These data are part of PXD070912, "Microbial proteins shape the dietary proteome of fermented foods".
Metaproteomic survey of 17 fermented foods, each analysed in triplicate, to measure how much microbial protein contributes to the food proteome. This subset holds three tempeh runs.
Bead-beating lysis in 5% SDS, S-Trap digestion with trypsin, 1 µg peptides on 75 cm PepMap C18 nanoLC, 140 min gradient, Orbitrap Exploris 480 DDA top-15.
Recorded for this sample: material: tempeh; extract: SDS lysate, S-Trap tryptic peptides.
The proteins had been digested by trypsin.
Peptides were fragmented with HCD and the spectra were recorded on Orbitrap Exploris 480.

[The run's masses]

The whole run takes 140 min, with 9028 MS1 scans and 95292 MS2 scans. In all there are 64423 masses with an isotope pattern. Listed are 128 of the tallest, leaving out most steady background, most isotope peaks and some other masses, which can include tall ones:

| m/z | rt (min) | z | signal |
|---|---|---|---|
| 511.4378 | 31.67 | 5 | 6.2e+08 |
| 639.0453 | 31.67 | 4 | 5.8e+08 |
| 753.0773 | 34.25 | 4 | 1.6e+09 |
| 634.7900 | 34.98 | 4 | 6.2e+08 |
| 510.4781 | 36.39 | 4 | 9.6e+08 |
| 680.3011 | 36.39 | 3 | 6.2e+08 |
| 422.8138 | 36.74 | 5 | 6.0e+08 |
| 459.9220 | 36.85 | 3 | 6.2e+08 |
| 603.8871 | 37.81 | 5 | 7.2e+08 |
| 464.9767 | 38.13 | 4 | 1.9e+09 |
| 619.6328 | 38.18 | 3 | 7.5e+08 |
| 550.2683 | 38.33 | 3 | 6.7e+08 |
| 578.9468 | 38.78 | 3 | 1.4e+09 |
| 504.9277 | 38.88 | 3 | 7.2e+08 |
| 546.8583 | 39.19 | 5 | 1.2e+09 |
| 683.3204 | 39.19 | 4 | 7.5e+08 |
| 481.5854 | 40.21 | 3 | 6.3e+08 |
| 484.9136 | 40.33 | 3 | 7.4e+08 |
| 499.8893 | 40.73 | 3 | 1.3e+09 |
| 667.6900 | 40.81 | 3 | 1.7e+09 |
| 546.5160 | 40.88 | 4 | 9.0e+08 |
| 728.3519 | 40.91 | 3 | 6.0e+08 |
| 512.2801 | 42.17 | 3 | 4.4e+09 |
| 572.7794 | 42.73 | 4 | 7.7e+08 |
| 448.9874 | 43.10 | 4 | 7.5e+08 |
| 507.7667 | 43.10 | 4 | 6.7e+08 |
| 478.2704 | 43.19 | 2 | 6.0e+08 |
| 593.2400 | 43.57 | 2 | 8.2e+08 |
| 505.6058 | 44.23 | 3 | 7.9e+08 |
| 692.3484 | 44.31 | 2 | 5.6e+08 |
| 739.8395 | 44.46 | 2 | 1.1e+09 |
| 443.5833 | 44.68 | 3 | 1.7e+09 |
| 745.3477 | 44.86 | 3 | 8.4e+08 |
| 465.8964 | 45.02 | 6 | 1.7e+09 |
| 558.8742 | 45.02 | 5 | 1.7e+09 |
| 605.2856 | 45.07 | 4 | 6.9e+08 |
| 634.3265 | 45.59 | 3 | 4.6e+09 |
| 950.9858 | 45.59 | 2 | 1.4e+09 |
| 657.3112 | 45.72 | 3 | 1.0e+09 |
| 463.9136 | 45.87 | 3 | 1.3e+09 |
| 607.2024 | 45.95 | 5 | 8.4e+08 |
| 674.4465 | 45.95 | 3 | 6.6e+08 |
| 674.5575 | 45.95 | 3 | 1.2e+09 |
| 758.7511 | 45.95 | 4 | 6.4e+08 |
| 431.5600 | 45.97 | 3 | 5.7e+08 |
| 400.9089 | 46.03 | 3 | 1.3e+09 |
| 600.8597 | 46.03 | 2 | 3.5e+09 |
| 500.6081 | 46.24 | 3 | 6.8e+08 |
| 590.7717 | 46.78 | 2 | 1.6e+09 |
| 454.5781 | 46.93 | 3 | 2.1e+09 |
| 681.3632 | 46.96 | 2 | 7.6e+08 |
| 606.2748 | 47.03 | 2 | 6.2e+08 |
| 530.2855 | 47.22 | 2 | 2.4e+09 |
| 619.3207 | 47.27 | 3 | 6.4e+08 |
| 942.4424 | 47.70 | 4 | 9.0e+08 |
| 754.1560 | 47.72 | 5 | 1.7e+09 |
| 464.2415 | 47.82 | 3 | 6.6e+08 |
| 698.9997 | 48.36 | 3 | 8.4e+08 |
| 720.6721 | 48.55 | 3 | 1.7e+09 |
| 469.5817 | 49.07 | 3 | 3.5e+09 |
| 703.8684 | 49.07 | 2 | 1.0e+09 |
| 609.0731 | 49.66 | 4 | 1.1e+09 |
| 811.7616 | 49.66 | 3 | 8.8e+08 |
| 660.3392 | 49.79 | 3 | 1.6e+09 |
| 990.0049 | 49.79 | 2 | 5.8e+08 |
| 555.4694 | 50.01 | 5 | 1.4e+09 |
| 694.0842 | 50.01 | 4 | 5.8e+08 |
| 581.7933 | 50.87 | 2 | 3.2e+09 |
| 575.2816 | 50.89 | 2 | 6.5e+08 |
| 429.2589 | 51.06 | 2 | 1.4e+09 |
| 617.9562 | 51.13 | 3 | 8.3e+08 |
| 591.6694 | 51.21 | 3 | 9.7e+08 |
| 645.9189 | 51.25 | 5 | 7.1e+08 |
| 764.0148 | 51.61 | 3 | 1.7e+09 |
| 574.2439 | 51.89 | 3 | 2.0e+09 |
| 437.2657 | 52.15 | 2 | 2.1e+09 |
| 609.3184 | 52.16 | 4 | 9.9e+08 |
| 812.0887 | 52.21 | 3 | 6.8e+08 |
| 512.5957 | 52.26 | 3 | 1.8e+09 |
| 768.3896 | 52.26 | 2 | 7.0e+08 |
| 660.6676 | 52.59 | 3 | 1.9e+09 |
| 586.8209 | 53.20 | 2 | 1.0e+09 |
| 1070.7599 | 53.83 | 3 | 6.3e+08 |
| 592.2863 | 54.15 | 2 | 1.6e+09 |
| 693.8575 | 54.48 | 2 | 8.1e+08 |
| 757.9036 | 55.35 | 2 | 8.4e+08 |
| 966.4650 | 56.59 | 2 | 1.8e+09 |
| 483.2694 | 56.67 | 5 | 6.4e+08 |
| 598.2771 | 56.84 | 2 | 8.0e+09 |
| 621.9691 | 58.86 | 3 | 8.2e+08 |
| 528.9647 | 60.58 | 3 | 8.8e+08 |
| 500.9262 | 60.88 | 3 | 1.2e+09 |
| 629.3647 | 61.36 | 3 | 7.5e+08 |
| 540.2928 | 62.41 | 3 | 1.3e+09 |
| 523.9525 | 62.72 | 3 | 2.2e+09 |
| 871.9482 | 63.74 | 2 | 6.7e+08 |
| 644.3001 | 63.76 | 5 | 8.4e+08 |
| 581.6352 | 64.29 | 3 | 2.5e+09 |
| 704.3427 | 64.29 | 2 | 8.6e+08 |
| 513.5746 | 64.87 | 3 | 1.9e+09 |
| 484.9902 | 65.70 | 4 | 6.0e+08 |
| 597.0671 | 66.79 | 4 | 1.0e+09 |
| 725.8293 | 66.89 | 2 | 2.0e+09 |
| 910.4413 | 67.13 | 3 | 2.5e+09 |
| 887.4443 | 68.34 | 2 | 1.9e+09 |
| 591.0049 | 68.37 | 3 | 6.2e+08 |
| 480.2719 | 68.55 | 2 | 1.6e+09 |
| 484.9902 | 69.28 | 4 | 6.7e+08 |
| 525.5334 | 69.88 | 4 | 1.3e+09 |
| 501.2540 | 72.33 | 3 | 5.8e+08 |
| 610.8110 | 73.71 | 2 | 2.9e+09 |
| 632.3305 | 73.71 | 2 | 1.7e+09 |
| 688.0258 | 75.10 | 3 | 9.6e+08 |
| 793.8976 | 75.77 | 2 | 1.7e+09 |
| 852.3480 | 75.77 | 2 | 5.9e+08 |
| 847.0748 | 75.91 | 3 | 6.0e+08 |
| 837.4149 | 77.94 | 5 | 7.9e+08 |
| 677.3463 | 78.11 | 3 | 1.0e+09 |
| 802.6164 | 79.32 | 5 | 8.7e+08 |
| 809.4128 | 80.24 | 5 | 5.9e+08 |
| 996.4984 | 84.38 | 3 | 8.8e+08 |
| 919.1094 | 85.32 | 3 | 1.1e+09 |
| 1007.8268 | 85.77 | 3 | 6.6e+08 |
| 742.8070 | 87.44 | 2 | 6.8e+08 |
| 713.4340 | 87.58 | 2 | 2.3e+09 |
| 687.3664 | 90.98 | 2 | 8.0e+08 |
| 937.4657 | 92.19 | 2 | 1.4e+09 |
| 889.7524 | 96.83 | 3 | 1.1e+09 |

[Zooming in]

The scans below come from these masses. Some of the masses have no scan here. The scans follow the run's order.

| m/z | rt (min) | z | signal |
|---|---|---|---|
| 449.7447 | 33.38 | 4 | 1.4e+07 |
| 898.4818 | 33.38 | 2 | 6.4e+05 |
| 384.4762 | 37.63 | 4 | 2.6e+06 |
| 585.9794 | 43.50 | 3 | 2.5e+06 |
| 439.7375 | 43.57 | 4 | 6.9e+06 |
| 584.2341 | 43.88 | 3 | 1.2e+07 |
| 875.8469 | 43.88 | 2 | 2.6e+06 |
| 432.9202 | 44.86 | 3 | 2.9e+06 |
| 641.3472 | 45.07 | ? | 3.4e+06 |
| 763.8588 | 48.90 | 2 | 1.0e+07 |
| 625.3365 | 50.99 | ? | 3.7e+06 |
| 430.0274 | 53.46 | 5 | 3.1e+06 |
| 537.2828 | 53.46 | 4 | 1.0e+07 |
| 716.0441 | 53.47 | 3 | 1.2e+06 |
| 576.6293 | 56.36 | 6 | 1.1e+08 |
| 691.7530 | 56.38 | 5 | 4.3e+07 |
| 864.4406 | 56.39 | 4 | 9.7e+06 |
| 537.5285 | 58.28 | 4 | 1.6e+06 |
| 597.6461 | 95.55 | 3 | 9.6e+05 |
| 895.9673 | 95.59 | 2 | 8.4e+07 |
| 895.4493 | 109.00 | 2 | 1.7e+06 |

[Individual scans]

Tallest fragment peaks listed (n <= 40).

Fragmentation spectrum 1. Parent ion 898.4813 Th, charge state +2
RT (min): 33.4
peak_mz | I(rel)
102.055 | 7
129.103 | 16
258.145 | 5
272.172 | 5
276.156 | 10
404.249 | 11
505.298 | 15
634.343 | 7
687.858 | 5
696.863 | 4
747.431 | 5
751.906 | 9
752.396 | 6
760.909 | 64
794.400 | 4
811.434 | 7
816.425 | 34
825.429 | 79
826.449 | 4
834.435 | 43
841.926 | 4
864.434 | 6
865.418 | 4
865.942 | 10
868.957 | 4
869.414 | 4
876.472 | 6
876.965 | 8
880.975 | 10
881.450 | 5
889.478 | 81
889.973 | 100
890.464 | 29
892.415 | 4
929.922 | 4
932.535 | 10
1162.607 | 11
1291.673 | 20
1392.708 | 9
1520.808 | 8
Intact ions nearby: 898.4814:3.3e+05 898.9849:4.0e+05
Likeliest peptide: RAVGYLSGKTEETKEK
How sure: 90%
Assignments: {"102.055": "Imm-E", "129.103": "y1-H2O", "258.145": "y2-H2O", "276.156": "y2", "404.249": "y3", "505.298": "y4", "634.343": "y5", "687.858": "b13-H2O++", "696.863": "b13++", "751.906": "b14-H2O++", "752.396": "b14-NH3++", "760.909": "b14++", "811.434": "y15-H2O++", "816.425": "b15-H2O++", "825.429": "b15++", "864.434": "y7", "889.478": "precursor-H2O++", "889.973": "precursor-NH3++", "932.535": "b9", "1291.673": "b12", "1392.708": "b13", "1520.808": "b14"}

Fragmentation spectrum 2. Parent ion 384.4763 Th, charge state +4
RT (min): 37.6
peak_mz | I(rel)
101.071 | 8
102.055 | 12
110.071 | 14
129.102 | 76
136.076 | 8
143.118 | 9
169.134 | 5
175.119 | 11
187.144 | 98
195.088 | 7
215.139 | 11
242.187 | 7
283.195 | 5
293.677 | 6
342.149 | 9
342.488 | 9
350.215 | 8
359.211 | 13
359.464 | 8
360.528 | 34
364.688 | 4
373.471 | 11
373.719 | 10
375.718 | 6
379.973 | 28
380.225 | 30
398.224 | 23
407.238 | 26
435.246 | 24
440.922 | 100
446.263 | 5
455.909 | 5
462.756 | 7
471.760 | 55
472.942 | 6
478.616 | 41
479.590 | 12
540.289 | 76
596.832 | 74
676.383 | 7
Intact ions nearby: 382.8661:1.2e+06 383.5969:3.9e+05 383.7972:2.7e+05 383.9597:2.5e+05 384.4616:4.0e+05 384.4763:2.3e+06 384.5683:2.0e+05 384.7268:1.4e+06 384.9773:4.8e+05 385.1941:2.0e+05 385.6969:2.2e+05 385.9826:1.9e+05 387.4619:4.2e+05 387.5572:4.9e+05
Likeliest peptide: TLKLHENIARPSR
How sure: 99%
Assignments: {"102.055": "Imm-E", "110.071": "Imm-H", "175.119": "y1", "187.144": "a2", "215.139": "b2", "242.187": "int. LK", "293.677": "y5++", "350.215": "y6++", "360.528": "y9+++", "379.973": "precursor-H2O++++", "380.225": "precursor-H2O++++ iso1", "398.224": "y10+++", "407.238": "y7++", "440.922": "y11+++", "462.756": "y8-H2O++", "471.760": "y8++", "478.616": "y12+++", "540.289": "y9++", "596.832": "y10++"}

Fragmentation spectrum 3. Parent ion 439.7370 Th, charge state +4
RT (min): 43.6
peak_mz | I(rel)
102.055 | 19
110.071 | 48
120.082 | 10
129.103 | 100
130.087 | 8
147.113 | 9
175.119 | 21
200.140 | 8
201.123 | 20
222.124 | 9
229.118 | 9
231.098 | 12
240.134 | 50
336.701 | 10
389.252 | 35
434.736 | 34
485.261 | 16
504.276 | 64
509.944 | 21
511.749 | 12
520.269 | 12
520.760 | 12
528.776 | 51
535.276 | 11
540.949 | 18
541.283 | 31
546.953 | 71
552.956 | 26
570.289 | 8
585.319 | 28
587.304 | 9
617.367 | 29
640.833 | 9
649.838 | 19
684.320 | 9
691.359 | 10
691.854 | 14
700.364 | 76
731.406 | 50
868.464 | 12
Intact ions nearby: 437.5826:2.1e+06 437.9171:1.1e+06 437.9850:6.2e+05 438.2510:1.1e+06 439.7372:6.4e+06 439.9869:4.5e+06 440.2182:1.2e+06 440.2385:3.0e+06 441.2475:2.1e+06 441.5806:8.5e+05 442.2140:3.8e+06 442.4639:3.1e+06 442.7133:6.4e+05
Likeliest peptide: VEKTELSTHNIDTIR
How sure: 99%
Assignments: {"102.055": "Imm-E", "110.071": "Imm-H", "175.119": "y1", "201.123": "a2", "229.118": "b2", "231.098": "int. TE", "389.252": "y3", "434.736": "y7++", "485.261": "y8++", "504.276": "y4", "509.944": "y13+++", "520.269": "y9-NH3++", "528.776": "y9++", "552.956": "y14+++", "570.289": "b10++", "585.319": "y10++", "587.304": "b5", "617.367": "y5", "640.833": "y11-H2O++", "649.838": "y11++", "691.359": "y12-H2O++", "691.854": "y12-NH3++", "700.364": "y12++", "731.406": "y6", "868.464": "y7"}

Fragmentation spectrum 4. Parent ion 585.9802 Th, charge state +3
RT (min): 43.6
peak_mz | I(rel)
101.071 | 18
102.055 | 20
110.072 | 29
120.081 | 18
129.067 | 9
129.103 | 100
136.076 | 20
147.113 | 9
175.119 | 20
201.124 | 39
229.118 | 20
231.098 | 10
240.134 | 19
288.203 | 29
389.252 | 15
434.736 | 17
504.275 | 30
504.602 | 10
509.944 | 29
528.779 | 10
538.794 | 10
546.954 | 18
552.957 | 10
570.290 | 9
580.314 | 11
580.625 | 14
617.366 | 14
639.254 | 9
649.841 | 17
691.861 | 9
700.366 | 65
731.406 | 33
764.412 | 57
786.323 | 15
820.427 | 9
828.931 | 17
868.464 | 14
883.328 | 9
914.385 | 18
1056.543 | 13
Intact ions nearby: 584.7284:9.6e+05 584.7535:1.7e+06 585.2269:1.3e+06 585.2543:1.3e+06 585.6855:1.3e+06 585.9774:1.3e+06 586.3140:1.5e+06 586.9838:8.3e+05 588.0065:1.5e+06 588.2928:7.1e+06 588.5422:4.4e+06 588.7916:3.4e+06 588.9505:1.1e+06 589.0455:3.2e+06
Same neutral mass as scan 3, at another charge and at about the same time. Shared peaks include scan 3's y6, y7, y7++, y9++, y11++, y12++, y13+++ and y14+++.
Likeliest peptide: VEKTELSTHNIDTIR
How sure: 99%
Assignments: {"102.055": "Imm-E", "110.072": "Imm-H", "175.119": "y1", "201.124": "a2", "229.118": "b2", "231.098": "int. TE", "288.203": "y2", "389.252": "y3", "434.736": "y7++", "504.275": "y4", "509.944": "y13+++", "528.779": "y9++", "552.957": "y14+++", "570.290": "b10++", "617.366": "y5", "649.841": "y11++", "700.366": "y12++", "731.406": "y6", "764.412": "y13++", "820.427": "y14-NH3++", "828.931": "y14++", "868.464": "y7", "1056.543": "y9"}

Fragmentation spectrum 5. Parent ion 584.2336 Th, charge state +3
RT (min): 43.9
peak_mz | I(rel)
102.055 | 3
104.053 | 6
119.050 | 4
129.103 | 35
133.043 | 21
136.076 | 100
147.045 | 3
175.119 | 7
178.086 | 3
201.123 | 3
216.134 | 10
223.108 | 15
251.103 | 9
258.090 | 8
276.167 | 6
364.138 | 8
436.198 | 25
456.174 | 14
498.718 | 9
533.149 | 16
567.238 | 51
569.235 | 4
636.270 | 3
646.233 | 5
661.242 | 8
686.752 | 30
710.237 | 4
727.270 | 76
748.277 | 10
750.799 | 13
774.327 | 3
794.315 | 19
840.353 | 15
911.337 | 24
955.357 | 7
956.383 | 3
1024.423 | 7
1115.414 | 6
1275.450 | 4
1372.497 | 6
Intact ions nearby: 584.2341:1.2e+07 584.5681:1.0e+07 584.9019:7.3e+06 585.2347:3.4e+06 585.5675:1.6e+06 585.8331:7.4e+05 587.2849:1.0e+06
Likeliest peptide: YSKPC[+57.0215]C[+57.0215]DLC[+57.0215]MC[+57.0215]TR
How sure: 99%
Assignments: {"104.053": "Imm-M", "133.043": "Imm-C(cam)", "136.076": "Imm-Y", "175.119": "y1", "216.134": "int. SK", "223.108": "a2", "251.103": "b2", "258.090": "int. PC[+57.0215]", "276.167": "y2", "364.138": "y5++", "436.198": "y3", "456.174": "b7++", "533.149": "int. PC[+57.0215]C[+57.0215]D", "567.238": "y4", "646.233": "int. PC[+57.0215]C[+57.0215]DL", "686.752": "y10++", "710.237": "y5-NH3", "727.270": "y5", "750.799": "y11++", "794.315": "y12++", "840.353": "y6", "911.337": "b7", "1024.423": "b8", "1115.414": "y8", "1275.450": "y9", "1372.497": "y10"}

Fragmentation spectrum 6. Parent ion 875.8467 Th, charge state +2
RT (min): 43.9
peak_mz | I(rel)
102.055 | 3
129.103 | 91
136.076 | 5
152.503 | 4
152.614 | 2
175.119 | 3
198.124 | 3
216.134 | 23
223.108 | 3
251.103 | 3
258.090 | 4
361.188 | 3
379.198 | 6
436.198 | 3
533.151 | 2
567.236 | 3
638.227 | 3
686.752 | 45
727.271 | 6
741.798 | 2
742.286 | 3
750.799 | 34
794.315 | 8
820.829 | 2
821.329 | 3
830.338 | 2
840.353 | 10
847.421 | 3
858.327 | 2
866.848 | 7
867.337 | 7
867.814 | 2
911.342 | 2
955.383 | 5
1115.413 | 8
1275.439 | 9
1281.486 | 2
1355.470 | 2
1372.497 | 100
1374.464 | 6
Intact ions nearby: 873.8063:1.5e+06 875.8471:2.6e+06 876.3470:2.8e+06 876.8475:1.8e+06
Same neutral mass as scan 5, at another charge and at about the same time. The peaks in common include scan 5's y5, y6, y8, y9, y10, y10++, y11++ and y12++.
Likeliest peptide: YSKPC[+57.0215]C[+57.0215]DLC[+57.0215]MC[+57.0215]TR
How sure: 99%
Assignments: {"136.076": "Imm-Y", "175.119": "y1", "198.124": "int. SK-H2O", "216.134": "int. SK", "223.108": "a2", "251.103": "b2", "258.090": "int. PC[+57.0215]", "361.188": "b3-H2O", "379.198": "b3", "436.198": "y3", "533.151": "int. PC[+57.0215]C[+57.0215]D", "567.236": "y4", "638.227": "y9++", "686.752": "y10++", "727.271": "y5", "741.798": "y11-H2O++", "742.286": "y11-NH3++", "750.799": "y11++", "794.315": "y12++", "840.353": "y6", "866.848": "precursor-H2O++", "867.337": "precursor-NH3++", "911.342": "b7", "955.383": "y7", "1115.413": "y8", "1275.439": "y9", "1355.470": "y10-NH3", "1372.497": "y10"}

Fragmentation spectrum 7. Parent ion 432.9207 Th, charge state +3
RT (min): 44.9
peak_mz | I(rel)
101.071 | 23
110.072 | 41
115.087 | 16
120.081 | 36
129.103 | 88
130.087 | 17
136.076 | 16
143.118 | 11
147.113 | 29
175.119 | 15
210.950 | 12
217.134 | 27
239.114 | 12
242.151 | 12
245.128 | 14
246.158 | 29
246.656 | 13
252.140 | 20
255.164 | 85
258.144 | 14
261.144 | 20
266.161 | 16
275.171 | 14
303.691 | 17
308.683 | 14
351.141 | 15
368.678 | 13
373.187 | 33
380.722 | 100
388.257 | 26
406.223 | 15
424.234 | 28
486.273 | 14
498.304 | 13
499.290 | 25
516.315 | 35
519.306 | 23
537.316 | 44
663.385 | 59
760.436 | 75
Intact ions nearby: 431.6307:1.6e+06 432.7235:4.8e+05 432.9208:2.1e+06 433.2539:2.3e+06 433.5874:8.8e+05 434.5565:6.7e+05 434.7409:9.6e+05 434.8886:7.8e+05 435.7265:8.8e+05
Likeliest peptide: KHASIPFQLQK
How sure: 99%
Assignments: {"101.071": "Imm-Q", "110.072": "Imm-H", "120.081": "Imm-F", "129.103": "y1-H2O", "130.087": "y1-NH3", "147.113": "y1", "217.134": "int. PF-CO", "242.151": "int. QL", "245.128": "int. PF", "258.144": "y2-NH3", "266.161": "b2", "275.171": "y2", "308.683": "b6-H2O++", "373.187": "int. PFQ", "380.722": "y6++", "388.257": "y3", "406.223": "b4-H2O", "424.234": "b4", "486.273": "int. IPFQ", "498.304": "y4-H2O", "499.290": "y4-NH3", "516.315": "y4", "519.306": "b5-H2O", "537.316": "b5", "663.385": "y5", "760.436": "y6"}

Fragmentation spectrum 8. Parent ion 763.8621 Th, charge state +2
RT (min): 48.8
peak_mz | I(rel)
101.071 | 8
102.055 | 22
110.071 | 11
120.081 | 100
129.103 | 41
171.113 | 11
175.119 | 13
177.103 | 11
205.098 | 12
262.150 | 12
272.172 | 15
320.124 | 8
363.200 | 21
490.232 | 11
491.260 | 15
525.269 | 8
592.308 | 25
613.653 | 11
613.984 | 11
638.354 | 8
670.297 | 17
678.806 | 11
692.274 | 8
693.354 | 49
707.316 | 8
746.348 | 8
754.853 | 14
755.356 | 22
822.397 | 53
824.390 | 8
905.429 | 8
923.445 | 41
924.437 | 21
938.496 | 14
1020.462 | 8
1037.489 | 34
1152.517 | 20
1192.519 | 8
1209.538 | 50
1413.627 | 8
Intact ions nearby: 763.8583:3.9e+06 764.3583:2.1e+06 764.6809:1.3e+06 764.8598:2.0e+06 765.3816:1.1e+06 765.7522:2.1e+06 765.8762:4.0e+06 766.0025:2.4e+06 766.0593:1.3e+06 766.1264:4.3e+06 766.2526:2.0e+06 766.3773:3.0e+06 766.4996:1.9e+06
Likeliest peptide: LGFGDNTETTQTSR
How sure: 99%
Assignments: {"101.071": "Imm-Q", "102.055": "Imm-E", "120.081": "Imm-F", "171.113": "b2", "175.119": "y1", "177.103": "int. GF-CO", "205.098": "int. GF", "262.150": "y2", "320.124": "int. FGD", "363.200": "y3", "490.232": "b5", "491.260": "y4", "592.308": "y5", "670.297": "y12-NH3++", "678.806": "y12++", "693.354": "y6", "707.316": "y13++", "754.853": "precursor-H2O++", "755.356": "precursor-H2O++ iso1", "822.397": "y7", "905.429": "y8-H2O", "923.445": "y8", "1020.462": "y9-NH3", "1037.489": "y9", "1152.517": "y10", "1192.519": "y11-NH3", "1209.538": "y11", "1413.627": "y13"}

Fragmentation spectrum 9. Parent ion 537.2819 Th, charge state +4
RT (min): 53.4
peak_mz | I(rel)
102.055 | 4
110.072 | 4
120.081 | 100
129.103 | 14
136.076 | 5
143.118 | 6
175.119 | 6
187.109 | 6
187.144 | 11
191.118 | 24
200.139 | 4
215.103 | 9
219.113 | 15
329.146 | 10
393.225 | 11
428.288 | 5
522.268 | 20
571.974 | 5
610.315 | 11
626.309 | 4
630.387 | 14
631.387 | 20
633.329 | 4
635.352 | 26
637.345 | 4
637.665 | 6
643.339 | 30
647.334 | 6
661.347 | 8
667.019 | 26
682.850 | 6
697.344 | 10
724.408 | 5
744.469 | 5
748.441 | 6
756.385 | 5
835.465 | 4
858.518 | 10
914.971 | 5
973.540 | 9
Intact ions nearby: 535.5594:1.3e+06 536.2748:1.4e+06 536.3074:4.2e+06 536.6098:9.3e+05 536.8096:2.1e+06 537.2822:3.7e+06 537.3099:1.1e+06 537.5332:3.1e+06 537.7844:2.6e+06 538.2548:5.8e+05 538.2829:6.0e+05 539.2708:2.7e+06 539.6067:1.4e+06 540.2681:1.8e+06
Likeliest peptide: FAVDEHNKKQNSLLEFAR
How sure: 99%
Assignments: {"102.055": "Imm-E", "110.072": "Imm-H", "120.081": "Imm-F", "175.119": "y1", "187.109": "int. VD-CO", "191.118": "a2", "215.103": "int. VD", "219.113": "b2", "393.225": "y3", "522.268": "y4", "571.974": "y14+++", "610.315": "y15+++", "635.352": "y5", "643.339": "y16+++", "667.019": "y17+++", "724.408": "y12++", "748.441": "y6", "756.385": "b13++", "835.465": "y7", "914.971": "y15++"}

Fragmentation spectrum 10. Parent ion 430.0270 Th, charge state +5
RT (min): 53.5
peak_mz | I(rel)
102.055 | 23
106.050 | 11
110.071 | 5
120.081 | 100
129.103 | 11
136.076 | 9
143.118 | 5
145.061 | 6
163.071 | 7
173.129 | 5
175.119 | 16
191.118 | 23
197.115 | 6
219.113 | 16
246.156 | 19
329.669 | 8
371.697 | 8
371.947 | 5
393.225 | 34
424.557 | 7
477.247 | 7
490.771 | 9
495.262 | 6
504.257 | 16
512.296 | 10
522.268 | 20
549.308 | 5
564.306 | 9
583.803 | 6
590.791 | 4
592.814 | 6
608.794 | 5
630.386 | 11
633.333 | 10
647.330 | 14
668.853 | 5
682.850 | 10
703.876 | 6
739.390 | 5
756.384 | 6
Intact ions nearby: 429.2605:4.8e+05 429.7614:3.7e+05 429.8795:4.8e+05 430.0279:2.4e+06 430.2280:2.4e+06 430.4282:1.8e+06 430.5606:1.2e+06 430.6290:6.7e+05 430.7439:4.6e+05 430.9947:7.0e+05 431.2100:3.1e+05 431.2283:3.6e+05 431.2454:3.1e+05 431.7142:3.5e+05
The same neutral mass as scan 9, in a different charge state and at about the same time. Shared peaks include that scan's b2, b13++, y1, y3 and y4.
Likeliest peptide: FAVDEHNKKQNSLLEFAR
How sure: 90%
Assignments: {"102.055": "Imm-E", "110.071": "Imm-H", "120.081": "Imm-F", "175.119": "y1", "191.118": "a2", "197.115": "y3++", "219.113": "b2", "246.156": "y2", "393.225": "y3", "504.257": "y4-H2O", "522.268": "y4", "590.791": "b10-NH3++", "756.384": "b13++"}

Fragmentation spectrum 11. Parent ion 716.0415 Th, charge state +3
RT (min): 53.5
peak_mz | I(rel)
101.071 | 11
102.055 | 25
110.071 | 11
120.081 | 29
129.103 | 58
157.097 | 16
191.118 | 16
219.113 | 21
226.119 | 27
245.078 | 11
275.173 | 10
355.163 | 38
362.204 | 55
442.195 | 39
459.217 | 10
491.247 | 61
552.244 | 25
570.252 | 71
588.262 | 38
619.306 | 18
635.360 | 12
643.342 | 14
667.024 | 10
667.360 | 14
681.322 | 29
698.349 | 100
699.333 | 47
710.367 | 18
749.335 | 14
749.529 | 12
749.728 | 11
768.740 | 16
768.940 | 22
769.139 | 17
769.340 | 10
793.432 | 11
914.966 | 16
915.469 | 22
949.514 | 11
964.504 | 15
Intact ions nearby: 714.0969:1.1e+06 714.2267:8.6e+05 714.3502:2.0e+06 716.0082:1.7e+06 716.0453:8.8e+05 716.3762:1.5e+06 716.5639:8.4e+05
The same neutral mass as scan 9, in a different charge state and at about the same time. Recurring here: scan 9's b2, y5, y15++ and y16+++.
Likeliest peptide: FAVDEHNKKQNSLLEFAR
How sure: 60%
Assignments: {"101.071": "Imm-Q", "102.055": "Imm-E", "110.071": "Imm-H", "120.081": "Imm-F", "191.118": "a2", "219.113": "b2", "635.360": "y5", "643.342": "y16+++", "710.367": "precursor-NH3+++", "914.966": "y15++", "915.469": "y15++ iso1", "949.514": "y8", "964.504": "y16++"}

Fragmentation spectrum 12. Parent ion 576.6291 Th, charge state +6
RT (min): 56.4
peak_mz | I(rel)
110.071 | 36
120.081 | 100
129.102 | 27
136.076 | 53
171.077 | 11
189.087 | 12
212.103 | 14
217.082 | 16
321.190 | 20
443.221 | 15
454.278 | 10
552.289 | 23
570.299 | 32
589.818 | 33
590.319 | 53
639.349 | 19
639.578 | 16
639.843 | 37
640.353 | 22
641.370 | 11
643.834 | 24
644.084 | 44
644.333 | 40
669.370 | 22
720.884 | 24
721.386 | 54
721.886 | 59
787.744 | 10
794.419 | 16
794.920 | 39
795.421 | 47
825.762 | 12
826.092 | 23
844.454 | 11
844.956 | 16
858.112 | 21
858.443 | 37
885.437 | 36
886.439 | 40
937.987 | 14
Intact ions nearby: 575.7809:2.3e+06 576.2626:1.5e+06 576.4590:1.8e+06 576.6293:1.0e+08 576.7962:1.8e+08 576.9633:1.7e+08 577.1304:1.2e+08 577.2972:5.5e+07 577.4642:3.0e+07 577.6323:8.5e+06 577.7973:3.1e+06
Likeliest peptide: TGRGPTVTDPNTEKQGEVFYVPRDENLGHLK
How sure: 90%
Assignments: {"110.071": "Imm-H", "120.081": "Imm-F", "129.102": "y1-H2O", "136.076": "Imm-Y", "443.221": "b9++", "454.278": "y4", "552.289": "b6-H2O", "570.299": "b6", "589.818": "y10++", "639.349": "y11++", "641.370": "a7", "669.370": "b7", "720.884": "y12++", "794.419": "y13++", "885.437": "b9", "886.439": "b9 iso1"}

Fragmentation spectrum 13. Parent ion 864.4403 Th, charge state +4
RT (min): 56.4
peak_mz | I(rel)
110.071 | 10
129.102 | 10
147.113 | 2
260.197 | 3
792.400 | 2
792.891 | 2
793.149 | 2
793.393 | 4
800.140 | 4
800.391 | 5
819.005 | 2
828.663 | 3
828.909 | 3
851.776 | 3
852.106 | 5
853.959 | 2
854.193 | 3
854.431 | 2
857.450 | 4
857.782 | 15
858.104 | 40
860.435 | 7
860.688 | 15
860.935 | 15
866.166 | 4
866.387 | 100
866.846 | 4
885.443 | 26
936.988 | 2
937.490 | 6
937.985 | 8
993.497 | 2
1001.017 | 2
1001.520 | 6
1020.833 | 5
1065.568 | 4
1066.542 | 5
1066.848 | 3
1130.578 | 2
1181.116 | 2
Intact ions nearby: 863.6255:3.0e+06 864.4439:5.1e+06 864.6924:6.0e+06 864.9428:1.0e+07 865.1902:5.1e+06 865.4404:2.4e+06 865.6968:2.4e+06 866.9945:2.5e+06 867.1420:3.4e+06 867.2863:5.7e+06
Likeliest peptide: TGRGPTVTDPNTEKQGEVFYVPRDENLGHLK
How sure: 60%
Assignments: {"110.071": "Imm-H", "129.102": "y1-H2O", "147.113": "y1", "260.197": "y2", "857.450": "y22+++", "885.443": "b9", "936.988": "y16++", "1001.017": "y17++"}

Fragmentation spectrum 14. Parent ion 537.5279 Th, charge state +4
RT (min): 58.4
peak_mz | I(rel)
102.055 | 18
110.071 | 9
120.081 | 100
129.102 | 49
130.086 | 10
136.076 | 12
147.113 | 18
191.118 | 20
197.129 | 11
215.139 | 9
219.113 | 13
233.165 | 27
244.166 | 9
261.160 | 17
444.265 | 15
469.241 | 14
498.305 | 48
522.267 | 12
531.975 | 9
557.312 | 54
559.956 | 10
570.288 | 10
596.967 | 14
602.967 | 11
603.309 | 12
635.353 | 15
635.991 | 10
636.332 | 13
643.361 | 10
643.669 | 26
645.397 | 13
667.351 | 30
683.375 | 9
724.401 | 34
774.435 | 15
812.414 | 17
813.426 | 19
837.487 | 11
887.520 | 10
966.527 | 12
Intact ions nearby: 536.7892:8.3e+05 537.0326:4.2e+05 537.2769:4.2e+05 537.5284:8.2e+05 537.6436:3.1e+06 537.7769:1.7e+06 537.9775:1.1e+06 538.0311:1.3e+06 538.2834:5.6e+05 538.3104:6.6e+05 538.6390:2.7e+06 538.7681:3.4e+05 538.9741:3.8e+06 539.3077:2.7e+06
Likeliest peptide: FAVDEHNKKQN[+0.9840]SLLEFAR
How sure: 15%
Other candidates: FAVDEHN[+0.9840]KKQNSLLEFAR (confidence 15%); FAVDEHNKKQ[+0.9840]NSLLEFAR (confidence 5%)
The fragments leave the site open.
Assignments for the first candidate: {"102.055": "Imm-E", "110.071": "Imm-H", "120.081": "Imm-F", "191.118": "a2", "219.113": "b2", "522.267": "y4", "635.353": "y5", "643.669": "y16+++", "667.351": "y17+++", "813.426": "b14++"}

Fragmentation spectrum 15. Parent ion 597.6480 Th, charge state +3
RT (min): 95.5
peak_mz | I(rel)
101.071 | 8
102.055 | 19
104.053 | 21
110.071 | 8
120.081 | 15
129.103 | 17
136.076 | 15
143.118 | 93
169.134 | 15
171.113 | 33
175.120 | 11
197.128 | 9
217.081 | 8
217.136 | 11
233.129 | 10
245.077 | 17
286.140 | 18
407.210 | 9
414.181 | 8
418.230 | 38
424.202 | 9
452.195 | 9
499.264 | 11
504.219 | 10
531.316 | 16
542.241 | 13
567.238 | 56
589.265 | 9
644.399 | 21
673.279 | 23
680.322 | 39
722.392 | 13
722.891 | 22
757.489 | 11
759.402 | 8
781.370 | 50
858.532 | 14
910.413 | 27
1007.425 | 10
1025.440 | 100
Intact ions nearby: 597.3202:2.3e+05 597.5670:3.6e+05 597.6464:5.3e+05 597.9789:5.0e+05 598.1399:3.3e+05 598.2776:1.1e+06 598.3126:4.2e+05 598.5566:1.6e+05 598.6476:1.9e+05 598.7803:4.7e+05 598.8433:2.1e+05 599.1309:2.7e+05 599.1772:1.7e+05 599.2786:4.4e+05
Likeliest peptide: C[+57.0215]GPVQMPYTLLLPSSK
How sure: 99%
Assignments: {"101.071": "Imm-Q", "104.053": "Imm-M", "129.103": "y1-H2O", "136.076": "Imm-Y", "414.181": "b4", "418.230": "y4", "531.316": "y5", "542.241": "b5", "644.399": "y6", "673.279": "b6", "757.489": "y7", "858.532": "y8"}

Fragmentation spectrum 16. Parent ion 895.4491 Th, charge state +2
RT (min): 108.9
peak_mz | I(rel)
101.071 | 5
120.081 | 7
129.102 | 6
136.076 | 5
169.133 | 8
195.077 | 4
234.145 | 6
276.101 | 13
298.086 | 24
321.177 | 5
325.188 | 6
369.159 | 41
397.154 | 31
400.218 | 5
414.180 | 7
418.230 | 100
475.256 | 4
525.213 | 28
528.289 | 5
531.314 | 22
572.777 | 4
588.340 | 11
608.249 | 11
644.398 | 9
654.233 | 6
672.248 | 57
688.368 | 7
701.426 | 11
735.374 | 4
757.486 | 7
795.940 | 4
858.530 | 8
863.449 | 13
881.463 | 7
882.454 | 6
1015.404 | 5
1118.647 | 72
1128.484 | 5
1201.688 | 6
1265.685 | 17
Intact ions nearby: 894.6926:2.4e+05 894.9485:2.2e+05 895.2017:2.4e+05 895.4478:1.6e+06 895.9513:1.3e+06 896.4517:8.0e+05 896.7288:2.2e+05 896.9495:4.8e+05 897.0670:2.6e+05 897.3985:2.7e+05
Compared with scan 15, this peptide measures about 1.04 Da lighter. Recurring here: scan 15's y4, y5, y6, y7 and y8. Moved by the same mass: scan 15's b6 to 672.248.
Likeliest peptide: C[+39.9949]GPVQM[+15.9949]PYTLLLPSSK
How sure: 70%
Assignments: {"101.071": "Imm-Q", "129.102": "y1-H2O", "136.076": "Imm-Y", "234.145": "y2", "276.101": "int. QM[+15.9949]", "298.086": "b3", "321.177": "y3", "325.188": "int. PVQ", "369.159": "a4", "397.154": "b4", "400.218": "y4-H2O", "418.230": "y4", "475.256": "int. PYTL", "525.213": "b5", "531.314": "y5", "588.340": "int. PYTLL", "608.249": "b6-CH4SO", "644.398": "y6", "654.233": "b6-H2O", "672.248": "b6", "688.368": "y12-H2O++", "701.426": "int. PYTLLL", "757.486": "y7", "858.530": "y8", "863.449": "precursor-CH4SO++", "1015.404": "b9-H2O", "1118.647": "y10", "1128.484": "b10-H2O", "1201.688": "y11-CH4SO", "1265.685": "y11"}

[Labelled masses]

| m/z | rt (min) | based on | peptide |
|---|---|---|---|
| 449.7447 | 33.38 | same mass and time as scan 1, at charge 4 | RAVGYLSGKTEETKEK |
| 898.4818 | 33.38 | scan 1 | RAVGYLSGKTEETKEK |
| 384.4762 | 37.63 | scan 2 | TLKLHENIARPSR |
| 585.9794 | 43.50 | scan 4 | VEKTELSTHNIDTIR |
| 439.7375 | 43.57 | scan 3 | VEKTELSTHNIDTIR |
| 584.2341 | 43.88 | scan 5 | YSKPC[+57.0215]C[+57.0215]DLC[+57.0215]MC[+57.0215]TR |
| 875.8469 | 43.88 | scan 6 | YSKPC[+57.0215]C[+57.0215]DLC[+57.0215]MC[+57.0215]TR |
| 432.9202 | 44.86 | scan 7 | KHASIPFQLQK |
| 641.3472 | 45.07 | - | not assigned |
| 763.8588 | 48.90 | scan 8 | LGFGDNTETTQTSR |
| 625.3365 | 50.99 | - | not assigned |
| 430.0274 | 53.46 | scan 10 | FAVDEHNKKQNSLLEFAR |
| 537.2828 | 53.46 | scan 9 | FAVDEHNKKQNSLLEFAR |
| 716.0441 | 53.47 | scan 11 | FAVDEHNKKQNSLLEFAR (uncertain) |
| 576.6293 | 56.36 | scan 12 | TGRGPTVTDPNTEKQGEVFYVPRDENLGHLK |
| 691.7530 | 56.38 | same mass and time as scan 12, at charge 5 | TGRGPTVTDPNTEKQGEVFYVPRDENLGHLK |
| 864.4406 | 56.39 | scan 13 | TGRGPTVTDPNTEKQGEVFYVPRDENLGHLK (uncertain) |
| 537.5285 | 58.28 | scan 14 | FAVDEHNKKQN[+0.9840]SLLEFAR (only a guess) |
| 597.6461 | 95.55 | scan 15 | C[+57.0215]GPVQMPYTLLLPSSK |
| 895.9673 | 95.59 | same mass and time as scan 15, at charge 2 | C[+57.0215]GPVQMPYTLLLPSSK |
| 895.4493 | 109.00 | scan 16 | C[+39.9949]GPVQM[+15.9949]PYTLLLPSSK (uncertain) |